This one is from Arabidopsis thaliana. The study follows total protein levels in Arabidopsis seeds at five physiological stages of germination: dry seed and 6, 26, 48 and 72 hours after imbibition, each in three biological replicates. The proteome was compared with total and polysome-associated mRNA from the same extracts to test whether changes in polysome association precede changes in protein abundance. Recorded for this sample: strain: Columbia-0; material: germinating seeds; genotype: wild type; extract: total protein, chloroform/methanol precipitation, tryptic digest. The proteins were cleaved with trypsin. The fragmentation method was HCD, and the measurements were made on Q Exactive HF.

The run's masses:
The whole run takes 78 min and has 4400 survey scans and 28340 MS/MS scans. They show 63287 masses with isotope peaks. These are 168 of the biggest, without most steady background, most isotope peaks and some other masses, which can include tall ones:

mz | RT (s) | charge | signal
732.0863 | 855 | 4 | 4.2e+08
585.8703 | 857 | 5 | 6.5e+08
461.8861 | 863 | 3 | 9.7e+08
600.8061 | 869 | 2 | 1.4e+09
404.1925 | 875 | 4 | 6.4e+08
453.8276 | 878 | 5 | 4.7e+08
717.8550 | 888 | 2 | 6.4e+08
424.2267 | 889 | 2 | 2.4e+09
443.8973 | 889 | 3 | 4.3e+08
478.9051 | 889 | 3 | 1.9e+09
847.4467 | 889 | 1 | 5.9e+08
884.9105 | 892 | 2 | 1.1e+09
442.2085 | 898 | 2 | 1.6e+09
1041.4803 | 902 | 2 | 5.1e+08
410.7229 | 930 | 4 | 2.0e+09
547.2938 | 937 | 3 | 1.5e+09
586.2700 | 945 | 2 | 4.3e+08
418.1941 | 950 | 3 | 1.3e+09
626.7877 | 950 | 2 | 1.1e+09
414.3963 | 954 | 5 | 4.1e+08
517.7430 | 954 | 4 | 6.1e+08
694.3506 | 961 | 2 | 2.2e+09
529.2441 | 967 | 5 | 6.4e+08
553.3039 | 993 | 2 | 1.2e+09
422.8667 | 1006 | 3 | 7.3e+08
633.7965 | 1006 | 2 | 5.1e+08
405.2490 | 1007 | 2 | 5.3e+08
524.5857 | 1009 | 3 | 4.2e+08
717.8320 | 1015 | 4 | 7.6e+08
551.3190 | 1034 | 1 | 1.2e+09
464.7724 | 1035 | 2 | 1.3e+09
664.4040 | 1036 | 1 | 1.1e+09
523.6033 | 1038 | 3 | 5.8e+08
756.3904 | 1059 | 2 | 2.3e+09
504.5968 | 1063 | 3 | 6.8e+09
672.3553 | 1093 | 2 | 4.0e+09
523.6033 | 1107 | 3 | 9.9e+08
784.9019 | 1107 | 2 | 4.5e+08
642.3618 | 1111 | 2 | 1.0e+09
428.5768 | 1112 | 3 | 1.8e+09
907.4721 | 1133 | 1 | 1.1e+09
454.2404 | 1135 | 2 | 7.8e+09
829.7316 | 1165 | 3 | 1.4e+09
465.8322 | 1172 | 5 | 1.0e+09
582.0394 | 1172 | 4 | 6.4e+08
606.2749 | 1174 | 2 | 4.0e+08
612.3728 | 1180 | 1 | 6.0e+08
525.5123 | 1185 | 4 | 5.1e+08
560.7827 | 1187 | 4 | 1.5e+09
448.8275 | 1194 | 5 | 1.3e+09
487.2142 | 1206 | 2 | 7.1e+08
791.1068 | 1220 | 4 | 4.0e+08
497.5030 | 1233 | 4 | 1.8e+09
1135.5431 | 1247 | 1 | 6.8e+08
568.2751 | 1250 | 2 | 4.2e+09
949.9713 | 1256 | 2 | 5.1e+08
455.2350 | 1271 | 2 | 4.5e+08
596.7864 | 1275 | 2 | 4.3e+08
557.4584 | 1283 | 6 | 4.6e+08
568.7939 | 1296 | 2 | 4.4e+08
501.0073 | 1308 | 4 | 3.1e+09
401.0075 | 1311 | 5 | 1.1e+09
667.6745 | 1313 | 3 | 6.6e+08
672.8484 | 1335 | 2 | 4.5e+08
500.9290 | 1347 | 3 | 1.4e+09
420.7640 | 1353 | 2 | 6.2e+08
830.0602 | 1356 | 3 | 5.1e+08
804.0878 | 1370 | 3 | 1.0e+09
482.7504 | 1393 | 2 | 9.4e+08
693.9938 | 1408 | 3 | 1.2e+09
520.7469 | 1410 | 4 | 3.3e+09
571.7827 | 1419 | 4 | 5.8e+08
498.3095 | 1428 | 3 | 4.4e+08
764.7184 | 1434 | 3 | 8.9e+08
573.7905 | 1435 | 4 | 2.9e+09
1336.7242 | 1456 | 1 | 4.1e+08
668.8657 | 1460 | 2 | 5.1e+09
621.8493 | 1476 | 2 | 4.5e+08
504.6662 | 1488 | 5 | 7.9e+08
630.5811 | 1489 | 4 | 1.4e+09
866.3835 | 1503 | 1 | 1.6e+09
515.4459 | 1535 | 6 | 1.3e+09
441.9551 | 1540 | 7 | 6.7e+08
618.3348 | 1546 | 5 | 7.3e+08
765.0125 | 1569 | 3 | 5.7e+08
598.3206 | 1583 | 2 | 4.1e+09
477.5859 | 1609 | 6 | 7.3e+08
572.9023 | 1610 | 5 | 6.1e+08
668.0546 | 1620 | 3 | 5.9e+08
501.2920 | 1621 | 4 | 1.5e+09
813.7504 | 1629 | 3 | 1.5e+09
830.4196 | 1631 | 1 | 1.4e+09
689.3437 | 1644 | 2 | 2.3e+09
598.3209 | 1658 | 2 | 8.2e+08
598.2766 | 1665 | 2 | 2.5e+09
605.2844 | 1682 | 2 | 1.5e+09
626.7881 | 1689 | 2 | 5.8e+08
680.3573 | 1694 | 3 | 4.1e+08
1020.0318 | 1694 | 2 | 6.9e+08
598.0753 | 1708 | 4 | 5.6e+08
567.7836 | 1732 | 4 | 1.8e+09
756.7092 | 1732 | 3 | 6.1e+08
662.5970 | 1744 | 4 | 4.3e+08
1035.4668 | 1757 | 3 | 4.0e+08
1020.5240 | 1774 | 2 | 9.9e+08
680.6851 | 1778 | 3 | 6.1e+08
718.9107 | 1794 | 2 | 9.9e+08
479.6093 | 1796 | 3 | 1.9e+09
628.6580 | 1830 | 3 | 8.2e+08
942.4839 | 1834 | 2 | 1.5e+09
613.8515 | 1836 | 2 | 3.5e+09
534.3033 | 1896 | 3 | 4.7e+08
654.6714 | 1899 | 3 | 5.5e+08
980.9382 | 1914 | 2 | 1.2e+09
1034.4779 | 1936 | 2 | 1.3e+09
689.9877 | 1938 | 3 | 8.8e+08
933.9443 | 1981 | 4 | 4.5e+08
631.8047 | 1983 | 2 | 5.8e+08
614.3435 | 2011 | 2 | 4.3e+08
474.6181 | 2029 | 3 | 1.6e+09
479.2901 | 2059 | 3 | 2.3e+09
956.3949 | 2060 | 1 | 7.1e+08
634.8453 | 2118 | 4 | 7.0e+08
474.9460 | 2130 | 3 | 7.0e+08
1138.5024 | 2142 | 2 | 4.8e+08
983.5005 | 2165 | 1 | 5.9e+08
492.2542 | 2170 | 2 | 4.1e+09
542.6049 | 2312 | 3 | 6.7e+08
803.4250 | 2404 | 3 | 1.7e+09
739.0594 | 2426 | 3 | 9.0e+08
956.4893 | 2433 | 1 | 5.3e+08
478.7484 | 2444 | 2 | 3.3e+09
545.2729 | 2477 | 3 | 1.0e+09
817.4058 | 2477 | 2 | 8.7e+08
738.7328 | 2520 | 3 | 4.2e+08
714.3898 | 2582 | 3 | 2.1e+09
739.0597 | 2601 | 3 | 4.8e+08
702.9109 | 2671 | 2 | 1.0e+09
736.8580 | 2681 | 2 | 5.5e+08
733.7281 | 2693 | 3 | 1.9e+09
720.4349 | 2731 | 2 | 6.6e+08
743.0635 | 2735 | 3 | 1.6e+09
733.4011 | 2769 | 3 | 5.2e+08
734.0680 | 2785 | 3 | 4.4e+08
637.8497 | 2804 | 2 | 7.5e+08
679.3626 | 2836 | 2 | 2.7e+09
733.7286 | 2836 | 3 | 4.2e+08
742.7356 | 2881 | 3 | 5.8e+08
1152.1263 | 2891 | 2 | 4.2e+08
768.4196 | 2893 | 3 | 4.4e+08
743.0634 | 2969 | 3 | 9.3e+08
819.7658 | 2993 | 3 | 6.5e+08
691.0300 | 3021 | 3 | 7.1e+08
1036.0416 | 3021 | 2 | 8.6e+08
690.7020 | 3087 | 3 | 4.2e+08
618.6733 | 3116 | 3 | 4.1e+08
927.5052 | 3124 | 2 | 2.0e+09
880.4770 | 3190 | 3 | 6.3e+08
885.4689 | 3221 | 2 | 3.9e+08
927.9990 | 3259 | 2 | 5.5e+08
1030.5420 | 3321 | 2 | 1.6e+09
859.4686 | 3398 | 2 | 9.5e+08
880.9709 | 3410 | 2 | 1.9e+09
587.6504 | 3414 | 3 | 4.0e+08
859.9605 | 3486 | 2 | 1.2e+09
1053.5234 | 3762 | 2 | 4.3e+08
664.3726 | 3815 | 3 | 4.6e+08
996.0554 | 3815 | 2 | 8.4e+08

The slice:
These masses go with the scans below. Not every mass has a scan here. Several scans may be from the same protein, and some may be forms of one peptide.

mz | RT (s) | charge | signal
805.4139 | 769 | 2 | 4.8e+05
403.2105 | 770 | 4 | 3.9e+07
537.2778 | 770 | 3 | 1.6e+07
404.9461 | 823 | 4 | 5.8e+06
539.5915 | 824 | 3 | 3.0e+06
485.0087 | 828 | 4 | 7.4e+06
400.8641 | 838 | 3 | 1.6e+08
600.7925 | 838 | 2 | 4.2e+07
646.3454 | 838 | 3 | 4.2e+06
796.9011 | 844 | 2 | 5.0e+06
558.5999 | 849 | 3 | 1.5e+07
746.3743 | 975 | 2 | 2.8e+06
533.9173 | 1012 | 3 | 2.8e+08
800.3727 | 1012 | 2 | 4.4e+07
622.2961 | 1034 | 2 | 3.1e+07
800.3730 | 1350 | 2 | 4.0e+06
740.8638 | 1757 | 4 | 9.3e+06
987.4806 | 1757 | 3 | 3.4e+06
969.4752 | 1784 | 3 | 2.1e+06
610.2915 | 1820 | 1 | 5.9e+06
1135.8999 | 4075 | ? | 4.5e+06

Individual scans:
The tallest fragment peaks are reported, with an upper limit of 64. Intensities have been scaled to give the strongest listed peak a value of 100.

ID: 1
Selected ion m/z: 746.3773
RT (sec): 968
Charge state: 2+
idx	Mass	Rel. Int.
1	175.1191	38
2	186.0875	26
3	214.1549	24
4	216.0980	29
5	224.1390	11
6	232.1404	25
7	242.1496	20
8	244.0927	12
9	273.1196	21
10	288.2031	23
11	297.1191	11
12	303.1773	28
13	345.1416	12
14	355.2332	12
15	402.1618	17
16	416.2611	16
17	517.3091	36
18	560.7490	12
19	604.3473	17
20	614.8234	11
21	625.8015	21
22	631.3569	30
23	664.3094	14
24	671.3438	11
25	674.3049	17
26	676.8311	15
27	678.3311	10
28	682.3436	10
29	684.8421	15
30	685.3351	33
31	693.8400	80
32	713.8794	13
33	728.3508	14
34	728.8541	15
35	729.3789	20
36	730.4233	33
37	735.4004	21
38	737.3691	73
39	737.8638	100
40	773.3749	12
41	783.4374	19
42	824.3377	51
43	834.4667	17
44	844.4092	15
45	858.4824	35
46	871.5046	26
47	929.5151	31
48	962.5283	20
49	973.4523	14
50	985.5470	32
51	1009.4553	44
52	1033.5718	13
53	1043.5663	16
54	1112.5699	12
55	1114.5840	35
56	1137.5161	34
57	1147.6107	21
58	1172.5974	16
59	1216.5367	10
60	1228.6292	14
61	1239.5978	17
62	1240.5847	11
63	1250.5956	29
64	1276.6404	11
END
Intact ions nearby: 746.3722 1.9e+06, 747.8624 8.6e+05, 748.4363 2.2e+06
First choice: QLLQK[Carbamidomethyl]C[Carbamidomethyl]C[Carbamidomethyl]SELR
ID confidence: 0.90
Protein: 2S seed storage protein 4 (AT2S4, P15460)
Ion assignments: 175.12 = y1, 214.15 = a2, 224.14 = b2-H2O, 242.15 = b2, 288.20 = y2, 355.23 = b3, 560.75 = y8-NH3++, 625.80 = y9++, 664.31 = y5, 682.34 = y10++, 737.37 = parent-H2O++, 737.86 = parent-NH3++, 824.34 = y6, 1009.46 = y7, 1137.52 = y8, 1250.60 = y9

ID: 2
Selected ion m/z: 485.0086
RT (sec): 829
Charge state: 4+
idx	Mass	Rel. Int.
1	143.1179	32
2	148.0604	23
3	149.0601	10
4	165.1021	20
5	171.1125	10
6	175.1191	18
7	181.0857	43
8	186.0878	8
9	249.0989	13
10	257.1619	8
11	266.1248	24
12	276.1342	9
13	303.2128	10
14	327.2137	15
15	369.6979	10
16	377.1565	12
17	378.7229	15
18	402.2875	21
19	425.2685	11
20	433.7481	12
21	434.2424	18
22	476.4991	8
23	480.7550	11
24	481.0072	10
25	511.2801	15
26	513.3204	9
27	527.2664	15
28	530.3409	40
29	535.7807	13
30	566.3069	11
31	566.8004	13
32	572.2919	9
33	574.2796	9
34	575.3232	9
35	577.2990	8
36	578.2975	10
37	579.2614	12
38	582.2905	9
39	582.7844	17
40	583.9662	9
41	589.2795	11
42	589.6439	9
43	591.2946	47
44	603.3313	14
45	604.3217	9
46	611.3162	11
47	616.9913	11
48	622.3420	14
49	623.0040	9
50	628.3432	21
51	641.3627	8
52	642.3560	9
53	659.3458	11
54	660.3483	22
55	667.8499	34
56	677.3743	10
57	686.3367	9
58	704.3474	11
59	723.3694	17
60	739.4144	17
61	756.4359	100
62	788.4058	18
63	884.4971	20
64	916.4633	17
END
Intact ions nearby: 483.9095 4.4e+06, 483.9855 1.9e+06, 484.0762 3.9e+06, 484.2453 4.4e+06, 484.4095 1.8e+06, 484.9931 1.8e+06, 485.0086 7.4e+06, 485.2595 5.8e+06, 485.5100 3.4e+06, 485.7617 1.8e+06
First choice: AVRFQ[Deamidated]GQQHQPEQVRK
ID confidence: 0.98
Protein: 2S seed storage protein 4 (AT2S4, P15460)
Ion assignments: 143.12 = a2, 171.11 = b2, 186.09 = internal-GQ, 257.16 = y4-NH3++, 266.12 = internal-QH, 303.21 = y2, 327.21 = b3, 378.72 = y6++, 402.29 = y3, 433.75 = y7-H2O++, 434.24 = y7-NH3++, 480.76 = parent-NH3++++, 481.01 = parent-NH3++++ iso1, 511.28 = y8++, 513.32 = y4-NH3, 527.27 = b9++, 530.34 = y4, 566.31 = y9-H2O++, 566.80 = y9-NH3++, 582.29 = b10-H2O++, 582.78 = b10-NH3++, 589.64 = y14+++, 591.29 = b10++, 603.33 = b5, 642.36 = y5-NH3, 659.35 = y11-NH3++, 660.35 = b6, 667.85 = y11++, 704.35 = b12++, 723.37 = y12-H2O++, 739.41 = y6-NH3, 756.44 = y6, 788.41 = b7, 884.50 = y7, 916.46 = b8

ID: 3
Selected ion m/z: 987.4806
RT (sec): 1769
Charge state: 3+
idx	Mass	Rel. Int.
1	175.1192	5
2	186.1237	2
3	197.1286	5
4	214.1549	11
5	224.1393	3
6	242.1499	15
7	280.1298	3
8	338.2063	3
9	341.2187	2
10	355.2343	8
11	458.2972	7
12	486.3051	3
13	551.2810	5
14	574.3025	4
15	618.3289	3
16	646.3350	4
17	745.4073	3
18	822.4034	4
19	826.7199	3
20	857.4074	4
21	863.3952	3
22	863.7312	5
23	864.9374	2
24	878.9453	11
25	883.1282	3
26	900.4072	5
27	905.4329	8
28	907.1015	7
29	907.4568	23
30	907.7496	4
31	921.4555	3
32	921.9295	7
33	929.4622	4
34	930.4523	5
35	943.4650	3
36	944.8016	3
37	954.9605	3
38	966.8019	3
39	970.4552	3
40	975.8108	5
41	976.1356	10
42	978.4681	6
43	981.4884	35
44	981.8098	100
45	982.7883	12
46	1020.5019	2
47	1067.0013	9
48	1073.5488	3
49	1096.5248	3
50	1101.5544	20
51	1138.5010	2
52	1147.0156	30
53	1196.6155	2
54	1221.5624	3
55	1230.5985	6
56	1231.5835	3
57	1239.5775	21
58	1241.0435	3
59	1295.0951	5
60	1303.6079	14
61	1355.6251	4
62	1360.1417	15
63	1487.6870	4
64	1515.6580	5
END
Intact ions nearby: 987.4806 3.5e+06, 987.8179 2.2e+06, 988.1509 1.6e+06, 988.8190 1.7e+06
Compared with scan 1, this peptide measures about 1468.68 Da heavier. The peaks in common include scan 1's b2, b3 and y1. Moved by the same mass, divided by the ion's charge: scan 1's y9++ to 1360.14 (y21++ here).
First choice: QLLQK[Carbamidomethyl]C[Carbamidomethyl]C[Carbamidomethyl]SELRQEEPVC[Carbamidomethyl]VC[Carbamidomethyl]PTLR
ID confidence: 0.90
Protein: 2S seed storage protein 4 (AT2S4, P15460)
Ion assignments: 175.12 = y1, 186.12 = y3-H2O++, 197.13 = internal-PV, 214.15 = a2, 224.14 = b2-H2O, 242.15 = b2, 338.21 = b3-NH3, 355.23 = b3, 486.31 = y4, 551.28 = y9++, 646.34 = y5, 745.41 = y6, 822.40 = y13++, 857.41 = b13-NH3++, 878.95 = y14++, 905.43 = y7, 907.10 = y21+++, 921.93 = b14-NH3++, 943.47 = y15++, 970.46 = b7-H2O, 978.47 = y16-NH3++, 981.81 = parent-NH3+++, 1067.00 = y17++, 1101.55 = y9, 1138.50 = y18-NH3++, 1147.02 = y18++, 1230.60 = y10, 1239.58 = y19++, 1295.10 = y20-NH3++, 1303.61 = y20++, 1360.14 = y21++, 1487.69 = y12

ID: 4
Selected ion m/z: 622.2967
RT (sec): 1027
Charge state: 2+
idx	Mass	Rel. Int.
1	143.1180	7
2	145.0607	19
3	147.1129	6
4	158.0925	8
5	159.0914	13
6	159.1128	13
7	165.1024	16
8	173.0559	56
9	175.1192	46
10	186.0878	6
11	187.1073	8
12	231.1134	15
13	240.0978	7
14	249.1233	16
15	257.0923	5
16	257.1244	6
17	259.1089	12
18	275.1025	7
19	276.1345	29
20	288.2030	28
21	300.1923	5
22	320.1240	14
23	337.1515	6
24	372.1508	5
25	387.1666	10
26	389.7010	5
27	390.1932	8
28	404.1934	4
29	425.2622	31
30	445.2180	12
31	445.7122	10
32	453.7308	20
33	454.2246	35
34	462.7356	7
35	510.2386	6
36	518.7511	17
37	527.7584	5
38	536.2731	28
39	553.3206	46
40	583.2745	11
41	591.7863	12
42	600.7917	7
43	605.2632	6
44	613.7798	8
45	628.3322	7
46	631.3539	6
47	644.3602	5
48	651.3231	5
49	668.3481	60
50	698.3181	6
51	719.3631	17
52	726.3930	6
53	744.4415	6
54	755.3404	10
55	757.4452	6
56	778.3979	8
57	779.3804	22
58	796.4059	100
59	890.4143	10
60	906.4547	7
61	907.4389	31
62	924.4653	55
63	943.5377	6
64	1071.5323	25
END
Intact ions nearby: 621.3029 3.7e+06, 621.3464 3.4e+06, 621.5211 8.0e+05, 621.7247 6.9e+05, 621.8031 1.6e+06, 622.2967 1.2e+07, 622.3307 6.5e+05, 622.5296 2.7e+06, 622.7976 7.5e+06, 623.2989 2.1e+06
First choice: [Carbamyl]-EFQQDQHLR
ID confidence: 0.90
Protein: 2S seed storage protein 4 (AT2S4, P15460)
Ion assignments: 145.06 = a1, 158.09 = y1-NH3, 173.06 = b1, 175.12 = y1, 257.12 = internal-QQ, 276.13 = internal-FQ, 288.20 = y2, 320.12 = b2, 372.15 = internal-QQD, 389.70 = y6-H2O++, 390.19 = y6-NH3++, 404.19 = internal-FQQ, 425.26 = y3, 453.73 = y7-H2O++, 454.22 = y7-NH3++, 462.74 = y7++, 527.76 = y8-NH3++, 536.27 = y8++, 553.32 = y4, 613.78 = parent-NH3++, 651.32 = y5-NH3, 668.35 = y5, 778.40 = y6-H2O, 779.38 = y6-NH3, 796.41 = y6, 906.45 = y7-H2O, 907.44 = y7-NH3, 924.47 = y7, 1071.53 = y8

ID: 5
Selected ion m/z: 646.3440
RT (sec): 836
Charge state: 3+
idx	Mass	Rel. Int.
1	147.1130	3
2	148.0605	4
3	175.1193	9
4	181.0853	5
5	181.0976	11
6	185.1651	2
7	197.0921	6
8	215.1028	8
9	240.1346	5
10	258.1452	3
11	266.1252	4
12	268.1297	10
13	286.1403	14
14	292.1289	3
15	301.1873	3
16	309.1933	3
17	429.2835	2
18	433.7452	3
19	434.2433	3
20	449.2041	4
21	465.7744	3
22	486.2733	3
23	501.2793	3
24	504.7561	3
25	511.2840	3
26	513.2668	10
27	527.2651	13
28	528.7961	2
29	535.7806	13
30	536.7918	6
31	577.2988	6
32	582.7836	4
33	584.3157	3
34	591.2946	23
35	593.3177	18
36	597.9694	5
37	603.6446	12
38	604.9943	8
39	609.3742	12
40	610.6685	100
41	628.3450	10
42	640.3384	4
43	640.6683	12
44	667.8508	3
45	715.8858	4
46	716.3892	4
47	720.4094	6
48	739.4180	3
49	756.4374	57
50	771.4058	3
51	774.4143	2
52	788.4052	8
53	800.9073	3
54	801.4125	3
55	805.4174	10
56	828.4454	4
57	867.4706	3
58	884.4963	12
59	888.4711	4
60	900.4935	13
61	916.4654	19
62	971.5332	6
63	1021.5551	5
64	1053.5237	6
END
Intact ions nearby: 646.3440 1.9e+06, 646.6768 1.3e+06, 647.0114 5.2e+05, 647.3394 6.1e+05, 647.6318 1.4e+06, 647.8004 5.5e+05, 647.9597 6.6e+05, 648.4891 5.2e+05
The same neutral mass as scan 2, in a different charge state and at about the same time. The peaks in common include scan 2's b7, b8, b9++, b10++, y6, y7, y8++ and y11++.
First choice: AVRFQ[Deamidated]GQQHQPEQVRK
ID confidence: 0.65
Other possibilities: AVRFQGQ[Deamidated]QHQPEQVRK (0.05)
Protein: 2S seed storage protein 4 (AT2S4, P15460), if the peptide is right
Ion assignments (top candidate): 147.11 = y1, 433.75 = y7-H2O++, 434.24 = y7-NH3++, 511.28 = y8++, 527.27 = b9++, 582.78 = b10-NH3++, 591.29 = b10++, 640.34 = parent-H2O+++, 640.67 = parent-NH3+++, 667.85 = y11++, 739.42 = y6-NH3, 756.44 = y6, 788.41 = b7, 867.47 = y7-NH3, 884.50 = y7, 888.47 = a8, 916.47 = b8, 1021.56 = y8, 1053.52 = b9

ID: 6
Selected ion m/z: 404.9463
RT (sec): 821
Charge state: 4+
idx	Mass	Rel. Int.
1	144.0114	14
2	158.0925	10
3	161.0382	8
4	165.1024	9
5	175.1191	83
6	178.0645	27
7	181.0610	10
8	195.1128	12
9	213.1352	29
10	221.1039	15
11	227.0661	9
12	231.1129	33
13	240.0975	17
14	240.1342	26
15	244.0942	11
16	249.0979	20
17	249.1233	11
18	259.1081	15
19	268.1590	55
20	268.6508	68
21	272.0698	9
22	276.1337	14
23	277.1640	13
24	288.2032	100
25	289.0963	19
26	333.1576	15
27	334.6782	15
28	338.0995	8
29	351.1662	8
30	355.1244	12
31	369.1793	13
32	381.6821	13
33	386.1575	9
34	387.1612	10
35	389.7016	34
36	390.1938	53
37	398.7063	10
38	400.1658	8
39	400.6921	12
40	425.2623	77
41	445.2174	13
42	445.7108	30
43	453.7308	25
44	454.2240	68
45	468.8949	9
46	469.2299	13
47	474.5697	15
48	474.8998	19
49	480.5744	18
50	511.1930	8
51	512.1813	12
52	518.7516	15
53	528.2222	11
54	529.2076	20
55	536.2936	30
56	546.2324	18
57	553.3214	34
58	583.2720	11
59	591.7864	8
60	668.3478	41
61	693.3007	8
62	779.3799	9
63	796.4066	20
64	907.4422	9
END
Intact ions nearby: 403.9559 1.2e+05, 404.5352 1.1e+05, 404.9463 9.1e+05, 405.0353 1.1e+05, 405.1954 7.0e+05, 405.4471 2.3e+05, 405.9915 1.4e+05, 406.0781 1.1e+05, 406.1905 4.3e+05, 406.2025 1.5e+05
Relative to scan 4, this peptide measures about 373.18 Da heavier. The peaks in common include that scan's y1, y2, y3, y4, y5 and y6. Moved by the same mass: scan 4's b1 to 546.23 (b4 here), b2 to 693.30 (b5 here).
First choice: C[Carbamidomethyl]QKEFQQDQHLR
ID confidence: 0.99
Protein: 2S seed storage protein 4 (AT2S4, P15460)
Ion assignments: 158.09 = y1-NH3, 175.12 = y1, 213.14 = y3++, 244.09 = internal-QD, 268.65 = y4-NH3++, 272.07 = b2-NH3, 276.13 = internal-FQ, 277.16 = y4++, 288.20 = y2, 289.10 = b2, 334.68 = y5++, 389.70 = y6-H2O++, 390.19 = y6-NH3++, 398.71 = y6++, 400.17 = b3-NH3, 400.69 = parent-NH3++++, 425.26 = y3, 453.73 = y7-H2O++, 454.22 = y7-NH3++, 528.22 = b4-H2O, 529.21 = b4-NH3, 536.29 = y4-NH3, 546.23 = b4, 553.32 = y4, 591.79 = y9-H2O++, 668.35 = y5, 693.30 = b5, 779.38 = y6-NH3, 796.41 = y6, 907.44 = y7-NH3

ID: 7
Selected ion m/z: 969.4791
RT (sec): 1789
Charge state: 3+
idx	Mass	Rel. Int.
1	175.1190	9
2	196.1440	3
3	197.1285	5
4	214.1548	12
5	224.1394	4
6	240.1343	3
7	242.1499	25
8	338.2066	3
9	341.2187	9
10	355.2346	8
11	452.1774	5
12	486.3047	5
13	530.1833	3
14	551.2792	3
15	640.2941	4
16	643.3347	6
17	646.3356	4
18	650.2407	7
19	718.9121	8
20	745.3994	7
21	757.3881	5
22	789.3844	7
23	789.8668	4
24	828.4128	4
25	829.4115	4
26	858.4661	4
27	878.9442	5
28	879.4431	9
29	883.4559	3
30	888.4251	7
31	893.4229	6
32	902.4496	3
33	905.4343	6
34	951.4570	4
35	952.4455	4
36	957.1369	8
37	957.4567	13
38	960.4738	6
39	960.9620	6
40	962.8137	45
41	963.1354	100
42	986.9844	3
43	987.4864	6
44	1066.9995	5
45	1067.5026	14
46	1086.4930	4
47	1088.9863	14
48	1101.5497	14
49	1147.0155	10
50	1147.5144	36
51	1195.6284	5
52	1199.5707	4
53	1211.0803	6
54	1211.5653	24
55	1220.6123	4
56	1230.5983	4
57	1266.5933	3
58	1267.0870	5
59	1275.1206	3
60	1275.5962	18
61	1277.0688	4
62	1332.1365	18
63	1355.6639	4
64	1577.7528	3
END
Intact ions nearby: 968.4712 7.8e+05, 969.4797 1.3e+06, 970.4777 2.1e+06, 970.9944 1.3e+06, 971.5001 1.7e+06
First choice: QLLQKC[Carbamidomethyl]C[Carbamidomethyl]SELRQEEPVC[Carbamidomethyl]VC[Carbamidomethyl]PTLR via the M+3 peak
ID confidence: 0.70
Other possibilities: QLLQ[Deamidated]KC[Carbamidomethyl]C[Carbamidomethyl]SELRQEEPVC[Carbamidomethyl]VC[Carbamidomethyl]PTLR via the M+2 peak (0.25)
Protein: 2S seed storage protein 4 (AT2S4, P15460)
Ion assignments (top candidate): 175.12 = y1, 214.15 = a2, 224.14 = b2-H2O, 242.15 = b2, 338.21 = b3-NH3, 355.23 = b3, 486.30 = y4, 551.28 = y9++, 646.34 = y5, 745.40 = y6, 878.94 = y14++, 879.44 = y14++ iso1, 893.42 = b14-NH3++, 905.43 = y7, 986.98 = y16++, 987.49 = y16++ iso1, 1067.00 = y17++, 1067.50 = y17++ iso1, 1101.55 = y9, 1147.02 = y18++, 1147.51 = b9, 1230.60 = y10

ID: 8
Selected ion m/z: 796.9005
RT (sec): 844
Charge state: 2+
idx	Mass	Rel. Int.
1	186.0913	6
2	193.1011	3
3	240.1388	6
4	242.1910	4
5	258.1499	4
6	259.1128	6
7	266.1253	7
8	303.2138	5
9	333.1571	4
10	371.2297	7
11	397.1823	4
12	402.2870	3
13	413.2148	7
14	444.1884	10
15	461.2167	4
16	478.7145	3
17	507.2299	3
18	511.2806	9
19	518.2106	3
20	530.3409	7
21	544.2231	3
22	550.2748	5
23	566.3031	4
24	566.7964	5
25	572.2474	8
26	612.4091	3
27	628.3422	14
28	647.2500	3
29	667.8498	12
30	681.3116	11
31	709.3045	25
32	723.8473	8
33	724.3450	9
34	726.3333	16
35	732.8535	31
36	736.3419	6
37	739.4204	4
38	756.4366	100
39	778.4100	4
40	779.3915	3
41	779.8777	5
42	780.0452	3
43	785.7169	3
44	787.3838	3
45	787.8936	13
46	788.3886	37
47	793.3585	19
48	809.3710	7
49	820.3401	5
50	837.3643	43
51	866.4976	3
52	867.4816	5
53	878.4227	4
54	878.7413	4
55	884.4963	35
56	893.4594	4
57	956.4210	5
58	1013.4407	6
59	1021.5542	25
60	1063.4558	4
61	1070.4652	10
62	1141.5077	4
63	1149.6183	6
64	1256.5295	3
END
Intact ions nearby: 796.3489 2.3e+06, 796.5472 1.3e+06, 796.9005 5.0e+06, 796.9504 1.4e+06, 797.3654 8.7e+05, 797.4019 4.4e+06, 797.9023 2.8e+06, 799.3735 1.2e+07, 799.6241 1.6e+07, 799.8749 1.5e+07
Relative to scan 2, this peptide measures about 344.22 Da lighter. Shared peaks include that scan's y2, y3, y4, y6, y7, y8++ and y11++. Moved by the same mass: that scan's b7 to 444.19 (b4 here), b8 to 572.25 (b5 here).
First choice: FQ[Ammonia-loss]GQQHQPEQVRK
ID confidence: 0.60
Other possibilities: FQGQ[Ammonia-loss]QHQPEQVRK (0.05)
Protein: 2S seed storage protein 4 (AT2S4, P15460), if the peptide is right
Ion assignments (top candidate): 266.13 = internal-QH, 303.21 = y2, 402.29 = y3, 444.19 = b4, 511.28 = y8++, 530.34 = y4, 566.30 = y9-H2O++, 566.80 = y9-NH3++, 572.25 = b5, 667.85 = y11++, 681.31 = a6, 709.30 = b6, 723.85 = b12++, 724.35 = b12++ iso1, 756.44 = y6, 787.89 = parent-H2O++, 788.39 = parent-NH3++, 809.37 = a7, 820.34 = b7-NH3, 837.36 = b7, 884.50 = y7, 1021.55 = y8, 1063.46 = b9, 1149.62 = y9

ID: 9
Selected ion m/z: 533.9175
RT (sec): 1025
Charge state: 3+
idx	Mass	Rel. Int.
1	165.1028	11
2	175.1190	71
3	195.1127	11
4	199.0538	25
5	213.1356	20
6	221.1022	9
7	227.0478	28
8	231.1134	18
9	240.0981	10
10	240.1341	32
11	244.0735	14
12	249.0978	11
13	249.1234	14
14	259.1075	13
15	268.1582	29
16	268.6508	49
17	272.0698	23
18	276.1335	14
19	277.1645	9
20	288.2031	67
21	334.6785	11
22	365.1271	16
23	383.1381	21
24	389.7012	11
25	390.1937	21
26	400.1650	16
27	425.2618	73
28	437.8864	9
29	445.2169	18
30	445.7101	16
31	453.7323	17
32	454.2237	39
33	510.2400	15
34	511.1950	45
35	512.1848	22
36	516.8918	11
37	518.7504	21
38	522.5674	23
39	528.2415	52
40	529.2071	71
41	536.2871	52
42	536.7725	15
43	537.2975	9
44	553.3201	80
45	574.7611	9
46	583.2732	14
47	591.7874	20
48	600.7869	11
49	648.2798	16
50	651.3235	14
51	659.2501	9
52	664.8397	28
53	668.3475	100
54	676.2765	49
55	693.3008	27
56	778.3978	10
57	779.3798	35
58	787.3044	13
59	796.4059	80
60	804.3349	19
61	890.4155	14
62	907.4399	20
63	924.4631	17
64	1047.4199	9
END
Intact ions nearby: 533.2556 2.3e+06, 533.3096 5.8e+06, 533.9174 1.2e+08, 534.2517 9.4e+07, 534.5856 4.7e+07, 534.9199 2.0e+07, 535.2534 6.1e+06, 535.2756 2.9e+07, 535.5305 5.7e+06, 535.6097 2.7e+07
Relative to scan 6, the neutral mass is about 17.03 Da lighter. Shared peaks include scan 6's y2, y3, y3++, y4, y4++, y5, y5++ and y6. Moved by the same mass: scan 6's b2 to 272.07, b4 to 529.21, b5 to 676.28.
First choice: C[Carbamidomethyl]Q[Ammonia-loss]KEFQQDQHLR
ID confidence: 0.90
Protein: 2S seed storage protein 4 (AT2S4, P15460)
Ion assignments: 175.12 = y1, 213.14 = y3++, 240.13 = internal-Q[Ammonia-loss]K, 244.07 = a2, 268.65 = y4-NH3++, 272.07 = b2, 276.13 = internal-FQ, 277.16 = y4++, 288.20 = y2, 334.68 = y5++, 383.14 = b3-NH3, 389.70 = y6-H2O++, 390.19 = y6-NH3++, 400.17 = b3, 425.26 = y3, 453.73 = y7-H2O++, 454.22 = y7-NH3++, 511.20 = b4-H2O, 512.18 = b4-NH3, 528.24 = parent-NH3+++, 529.21 = b4, 553.32 = y4, 591.79 = y9-H2O++, 600.79 = y9++, 648.28 = a5, 651.32 = y5-NH3, 659.25 = b5-NH3, 664.84 = y10++, 668.35 = y5, 676.28 = b5, 778.40 = y6-H2O, 779.38 = y6-NH3, 787.30 = b6-NH3, 796.41 = y6, 804.33 = b6, 907.44 = y7-NH3, 924.46 = y7, 1047.42 = b8

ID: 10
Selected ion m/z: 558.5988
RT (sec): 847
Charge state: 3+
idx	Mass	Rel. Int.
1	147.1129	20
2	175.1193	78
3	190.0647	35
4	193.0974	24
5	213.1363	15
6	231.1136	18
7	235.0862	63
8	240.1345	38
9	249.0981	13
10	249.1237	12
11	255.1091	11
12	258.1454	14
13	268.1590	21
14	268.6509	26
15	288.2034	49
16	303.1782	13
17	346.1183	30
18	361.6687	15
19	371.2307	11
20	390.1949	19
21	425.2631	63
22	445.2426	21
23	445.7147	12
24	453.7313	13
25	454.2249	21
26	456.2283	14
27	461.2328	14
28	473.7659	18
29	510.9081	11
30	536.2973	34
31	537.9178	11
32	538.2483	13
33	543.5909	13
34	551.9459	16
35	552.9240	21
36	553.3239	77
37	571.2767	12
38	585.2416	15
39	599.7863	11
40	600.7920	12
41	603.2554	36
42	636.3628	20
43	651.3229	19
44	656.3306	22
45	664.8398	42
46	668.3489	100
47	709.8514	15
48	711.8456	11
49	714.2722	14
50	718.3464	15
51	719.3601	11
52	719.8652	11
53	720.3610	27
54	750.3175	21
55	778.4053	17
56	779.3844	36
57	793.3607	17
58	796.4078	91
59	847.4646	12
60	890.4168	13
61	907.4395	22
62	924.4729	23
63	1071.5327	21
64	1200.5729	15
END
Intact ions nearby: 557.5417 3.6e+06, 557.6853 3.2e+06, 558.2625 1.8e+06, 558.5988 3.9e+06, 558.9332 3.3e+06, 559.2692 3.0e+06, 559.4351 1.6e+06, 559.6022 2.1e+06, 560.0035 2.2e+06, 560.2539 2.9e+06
Relative to scan 6, this peptide measures about 57.02 Da heavier. Recurring here: that scan's y1, y2, y3, y3++, y4, y5 and y6. Shifted by that mass: that scan's b2 to 346.12, b4 to 603.26.
First choice: [Carbamidomethyl]-C[Carbamidomethyl]QKEFQQDQHLR
ID confidence: 0.75
Protein: 2S seed storage protein 4 (AT2S4, P15460), if the peptide is right
Ion assignments: 175.12 = y1, 190.06 = a1, 213.14 = y3++, 240.13 = internal-KE-H2O, 258.15 = internal-KE, 268.65 = y4-NH3++, 288.20 = y2, 346.12 = b2, 390.19 = y6-NH3++, 425.26 = y3, 453.73 = y7-H2O++, 454.22 = y7-NH3++, 536.30 = y4-NH3, 552.92 = parent-NH3+++, 553.32 = y4, 585.24 = b4-H2O, 600.79 = y9++, 603.26 = b4, 651.32 = y5-NH3, 656.33 = y10-NH3++, 664.84 = y10++, 668.35 = y5, 719.87 = y11-H2O++, 720.36 = y11-NH3++, 779.38 = y6-NH3, 796.41 = y6, 907.44 = y7-NH3, 924.47 = y7, 1071.53 = y8, 1200.57 = y9

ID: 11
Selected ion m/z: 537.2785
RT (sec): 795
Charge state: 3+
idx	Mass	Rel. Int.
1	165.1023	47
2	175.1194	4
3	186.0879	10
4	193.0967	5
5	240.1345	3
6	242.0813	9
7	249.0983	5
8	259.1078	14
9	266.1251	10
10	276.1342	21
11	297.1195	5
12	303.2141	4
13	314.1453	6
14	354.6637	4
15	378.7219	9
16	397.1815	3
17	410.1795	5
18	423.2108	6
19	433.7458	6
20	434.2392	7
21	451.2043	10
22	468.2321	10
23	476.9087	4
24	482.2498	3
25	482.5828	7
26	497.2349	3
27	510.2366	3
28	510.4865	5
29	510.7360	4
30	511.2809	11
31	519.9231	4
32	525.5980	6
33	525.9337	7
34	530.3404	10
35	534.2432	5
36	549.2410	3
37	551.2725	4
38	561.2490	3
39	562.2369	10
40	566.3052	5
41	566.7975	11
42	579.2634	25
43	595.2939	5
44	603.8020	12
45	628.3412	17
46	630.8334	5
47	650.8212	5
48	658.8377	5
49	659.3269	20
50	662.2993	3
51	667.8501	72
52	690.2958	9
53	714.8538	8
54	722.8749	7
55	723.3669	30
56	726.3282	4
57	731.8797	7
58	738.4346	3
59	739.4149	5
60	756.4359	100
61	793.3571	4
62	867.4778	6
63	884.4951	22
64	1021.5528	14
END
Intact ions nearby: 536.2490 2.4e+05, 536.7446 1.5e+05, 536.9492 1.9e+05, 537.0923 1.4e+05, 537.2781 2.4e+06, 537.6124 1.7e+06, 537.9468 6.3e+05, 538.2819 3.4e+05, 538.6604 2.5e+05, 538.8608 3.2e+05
Against scan 2, the neutral mass is about 327.19 Da lighter. The peaks in common include that scan's y2, y4, y6, y6++, y7, y8++ and y11++. Moved by the same mass: scan 2's b5 to 276.13 (b2 here).
First choice: FQGQQHQPEQVRK
ID confidence: 0.99
Protein: 2S seed storage protein 4 (AT2S4, P15460)
Ion assignments: 186.09 = internal-QG, 259.11 = b2-NH3, 266.13 = internal-QH, 276.13 = b2, 303.21 = y2, 314.15 = internal-QGQ, 354.66 = b6-H2O++, 378.72 = y6++, 433.75 = y7-H2O++, 434.24 = y7-NH3++, 451.20 = internal-GQQH, 511.28 = y8++, 530.34 = y4, 566.31 = y9-H2O++, 566.80 = y9-NH3++, 667.85 = y11++, 722.87 = y12-H2O++, 726.33 = b6, 731.88 = y12++, 739.41 = y6-NH3, 756.44 = y6, 884.50 = y7, 1021.55 = y8

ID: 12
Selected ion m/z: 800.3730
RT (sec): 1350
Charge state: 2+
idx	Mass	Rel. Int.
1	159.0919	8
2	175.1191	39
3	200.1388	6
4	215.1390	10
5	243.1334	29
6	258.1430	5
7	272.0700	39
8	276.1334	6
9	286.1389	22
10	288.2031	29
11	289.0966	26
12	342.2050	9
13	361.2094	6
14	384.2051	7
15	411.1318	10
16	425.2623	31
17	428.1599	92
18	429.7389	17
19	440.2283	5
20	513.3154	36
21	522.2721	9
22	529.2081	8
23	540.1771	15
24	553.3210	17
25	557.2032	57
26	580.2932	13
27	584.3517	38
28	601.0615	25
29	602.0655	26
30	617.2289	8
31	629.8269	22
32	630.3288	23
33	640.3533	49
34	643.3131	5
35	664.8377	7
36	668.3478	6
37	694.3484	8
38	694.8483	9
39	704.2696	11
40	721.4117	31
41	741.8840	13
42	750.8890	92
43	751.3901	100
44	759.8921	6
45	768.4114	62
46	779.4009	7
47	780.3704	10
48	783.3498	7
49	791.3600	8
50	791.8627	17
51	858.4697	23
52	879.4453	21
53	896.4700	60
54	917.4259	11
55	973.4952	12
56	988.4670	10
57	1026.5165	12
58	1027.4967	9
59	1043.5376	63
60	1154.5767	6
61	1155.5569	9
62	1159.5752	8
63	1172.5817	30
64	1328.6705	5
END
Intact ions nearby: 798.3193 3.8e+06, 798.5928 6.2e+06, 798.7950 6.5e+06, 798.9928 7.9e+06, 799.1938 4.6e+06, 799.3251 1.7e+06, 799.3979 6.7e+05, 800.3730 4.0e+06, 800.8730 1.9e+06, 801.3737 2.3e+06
First choice: C[Carbamidomethyl]Q[Ammonia-loss]KEFQQDQHLR
ID confidence: 0.40
Protein: 2S seed storage protein 4 (AT2S4, P15460), if the peptide is right
Ion assignments: 175.12 = y1, 272.07 = b2, 288.20 = y2, 425.26 = y3, 529.21 = b4, 553.32 = y4, 664.84 = y10++, 668.35 = y5, 791.36 = parent-H2O++, 791.86 = parent-NH3++, 1328.67 = y10

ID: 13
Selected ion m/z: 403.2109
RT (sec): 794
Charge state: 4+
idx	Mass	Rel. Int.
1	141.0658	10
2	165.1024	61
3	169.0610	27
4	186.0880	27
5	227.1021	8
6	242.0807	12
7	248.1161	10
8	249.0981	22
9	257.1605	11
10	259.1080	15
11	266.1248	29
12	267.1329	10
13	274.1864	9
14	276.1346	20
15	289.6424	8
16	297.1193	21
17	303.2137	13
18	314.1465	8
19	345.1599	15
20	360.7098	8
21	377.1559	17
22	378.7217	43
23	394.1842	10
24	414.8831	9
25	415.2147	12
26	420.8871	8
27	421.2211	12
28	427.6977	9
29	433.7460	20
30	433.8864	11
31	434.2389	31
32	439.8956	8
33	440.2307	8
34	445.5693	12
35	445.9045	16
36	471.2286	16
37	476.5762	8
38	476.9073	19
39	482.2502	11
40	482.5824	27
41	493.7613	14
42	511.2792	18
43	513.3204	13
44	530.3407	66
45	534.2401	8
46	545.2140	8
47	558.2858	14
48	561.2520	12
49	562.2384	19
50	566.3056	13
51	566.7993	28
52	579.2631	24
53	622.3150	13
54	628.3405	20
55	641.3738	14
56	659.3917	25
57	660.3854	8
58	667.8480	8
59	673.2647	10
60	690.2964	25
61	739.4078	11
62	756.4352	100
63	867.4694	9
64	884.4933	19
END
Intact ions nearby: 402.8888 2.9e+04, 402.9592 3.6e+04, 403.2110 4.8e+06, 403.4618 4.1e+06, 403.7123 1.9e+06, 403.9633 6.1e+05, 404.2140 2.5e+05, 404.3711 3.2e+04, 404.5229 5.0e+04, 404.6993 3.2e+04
The same neutral mass as scan 11, at another charge and at about the same time. The peaks in common include that scan's b2, y2, y4, y6, y6++, y7, y8++ and y11++.
First choice: FQGQQHQPEQVRK
ID confidence: 0.99
Protein: 2S seed storage protein 4 (AT2S4, P15460)
Ion assignments: 186.09 = internal-QG, 227.10 = internal-PE, 257.16 = y4-NH3++, 259.11 = b2-NH3, 266.12 = internal-QH, 276.13 = b2, 303.21 = y2, 314.15 = internal-QGQ, 378.72 = y6++, 394.18 = internal-QQH, 427.70 = b7++, 433.75 = y7-H2O++, 434.24 = y7-NH3++, 445.57 = y11+++, 445.90 = y11+++ iso1, 511.28 = y8++, 530.34 = y4, 566.31 = y9-H2O++, 566.80 = y9-NH3++, 641.37 = y5-H2O, 667.85 = y11++, 739.41 = y6-NH3, 756.44 = y6, 867.47 = y7-NH3, 884.49 = y7

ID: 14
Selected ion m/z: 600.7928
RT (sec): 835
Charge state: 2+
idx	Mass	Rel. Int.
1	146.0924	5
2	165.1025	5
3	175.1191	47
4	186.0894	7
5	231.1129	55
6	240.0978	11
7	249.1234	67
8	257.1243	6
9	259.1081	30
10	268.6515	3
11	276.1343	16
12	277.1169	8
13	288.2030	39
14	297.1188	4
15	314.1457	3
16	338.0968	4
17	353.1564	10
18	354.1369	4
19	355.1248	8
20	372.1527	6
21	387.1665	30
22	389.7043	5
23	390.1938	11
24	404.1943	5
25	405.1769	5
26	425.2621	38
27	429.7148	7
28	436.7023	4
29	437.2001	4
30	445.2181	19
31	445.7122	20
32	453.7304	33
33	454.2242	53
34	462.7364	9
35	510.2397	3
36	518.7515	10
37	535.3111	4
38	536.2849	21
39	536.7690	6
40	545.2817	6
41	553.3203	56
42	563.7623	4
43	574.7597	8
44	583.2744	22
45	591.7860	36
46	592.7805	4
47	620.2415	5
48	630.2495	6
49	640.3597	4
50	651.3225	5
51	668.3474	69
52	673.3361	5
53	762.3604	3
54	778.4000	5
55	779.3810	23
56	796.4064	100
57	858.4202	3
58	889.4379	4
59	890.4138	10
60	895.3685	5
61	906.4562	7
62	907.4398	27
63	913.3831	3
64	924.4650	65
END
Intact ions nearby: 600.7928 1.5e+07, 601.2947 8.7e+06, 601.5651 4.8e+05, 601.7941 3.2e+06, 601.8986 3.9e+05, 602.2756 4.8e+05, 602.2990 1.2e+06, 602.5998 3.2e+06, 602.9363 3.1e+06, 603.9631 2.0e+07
Against scan 4, the neutral mass is about 43.01 Da lighter. Recurring here: that scan's y1, y2, y3, y4, y5, y6, y7 and y7++. Shifted by that mass: scan 4's b2 to 277.12.
First choice: EFQQDQHLR
ID confidence: 0.99
Protein: 2S seed storage protein 4 (AT2S4, P15460)
Ion assignments: 175.12 = y1, 249.12 = a2, 257.12 = internal-QQ, 259.11 = b2-H2O, 268.65 = y4-NH3++, 276.13 = internal-FQ, 277.12 = b2, 288.20 = y2, 372.15 = internal-QQD, 387.17 = b3-H2O, 389.70 = y6-H2O++, 390.19 = y6-NH3++, 404.19 = internal-FQQ, 405.18 = b3, 425.26 = y3, 453.73 = y7-H2O++, 454.22 = y7-NH3++, 462.74 = y7++, 535.31 = y4-H2O, 553.32 = y4, 591.79 = parent-H2O++, 630.25 = b5-H2O, 651.32 = y5-NH3, 668.35 = y5, 778.40 = y6-H2O, 779.38 = y6-NH3, 796.41 = y6, 895.37 = b7-H2O, 906.46 = y7-H2O, 907.44 = y7-NH3, 913.38 = b7, 924.47 = y7

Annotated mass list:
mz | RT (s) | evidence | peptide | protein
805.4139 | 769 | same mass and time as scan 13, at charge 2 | FQGQQHQPEQVRK | AT2S4
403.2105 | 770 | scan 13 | FQGQQHQPEQVRK | AT2S4
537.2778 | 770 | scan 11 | FQGQQHQPEQVRK | AT2S4
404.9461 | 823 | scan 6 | C[Carbamidomethyl]QKEFQQDQHLR | AT2S4
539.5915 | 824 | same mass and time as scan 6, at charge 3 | C[Carbamidomethyl]QKEFQQDQHLR | AT2S4
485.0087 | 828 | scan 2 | AVRFQ[Deamidated]GQQHQPEQVRK | AT2S4
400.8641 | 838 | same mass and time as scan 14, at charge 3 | EFQQDQHLR | AT2S4
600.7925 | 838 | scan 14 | EFQQDQHLR | AT2S4
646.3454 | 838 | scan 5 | AVRFQ[Deamidated]GQQHQPEQVRK (uncertain) | AT2S4, if the peptide is right
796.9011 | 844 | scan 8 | FQ[Ammonia-loss]GQQHQPEQVRK (uncertain) | AT2S4, if the peptide is right
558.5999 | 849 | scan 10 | [Carbamidomethyl]-C[Carbamidomethyl]QKEFQQDQHLR (uncertain) | AT2S4, if the peptide is right
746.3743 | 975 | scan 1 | QLLQK[Carbamidomethyl]C[Carbamidomethyl]C[Carbamidomethyl]SELR | AT2S4
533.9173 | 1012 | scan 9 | C[Carbamidomethyl]Q[Ammonia-loss]KEFQQDQHLR | AT2S4
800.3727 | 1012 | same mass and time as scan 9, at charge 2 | C[Carbamidomethyl]Q[Ammonia-loss]KEFQQDQHLR | AT2S4
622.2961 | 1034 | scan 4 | [Carbamyl]-EFQQDQHLR | AT2S4
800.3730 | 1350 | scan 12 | C[Carbamidomethyl]Q[Ammonia-loss]KEFQQDQHLR (only a guess) | AT2S4, if the peptide is right
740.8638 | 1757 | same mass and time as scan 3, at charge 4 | QLLQK[Carbamidomethyl]C[Carbamidomethyl]C[Carbamidomethyl]SELRQEEPVC[Carbamidomethyl]VC[Carbamidomethyl]PTLR | AT2S4
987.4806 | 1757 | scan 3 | QLLQK[Carbamidomethyl]C[Carbamidomethyl]C[Carbamidomethyl]SELRQEEPVC[Carbamidomethyl]VC[Carbamidomethyl]PTLR | AT2S4
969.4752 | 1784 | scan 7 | QLLQKC[Carbamidomethyl]C[Carbamidomethyl]SELRQEEPVC[Carbamidomethyl]VC[Carbamidomethyl]PTLR via the M+3 peak (uncertain) | AT2S4
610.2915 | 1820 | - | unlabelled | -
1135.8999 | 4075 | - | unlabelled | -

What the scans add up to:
- Scans 1, 2, 3, 4, 6, 7, 9, 11, 13 and 14: 6 peptides of 2S seed storage protein 4 (AT2S4, P15460). These scans cover residues 45-56, 93-115 and 120-135 of its 166 residues. Scans 5, 8, 10 and 12 may belong here too.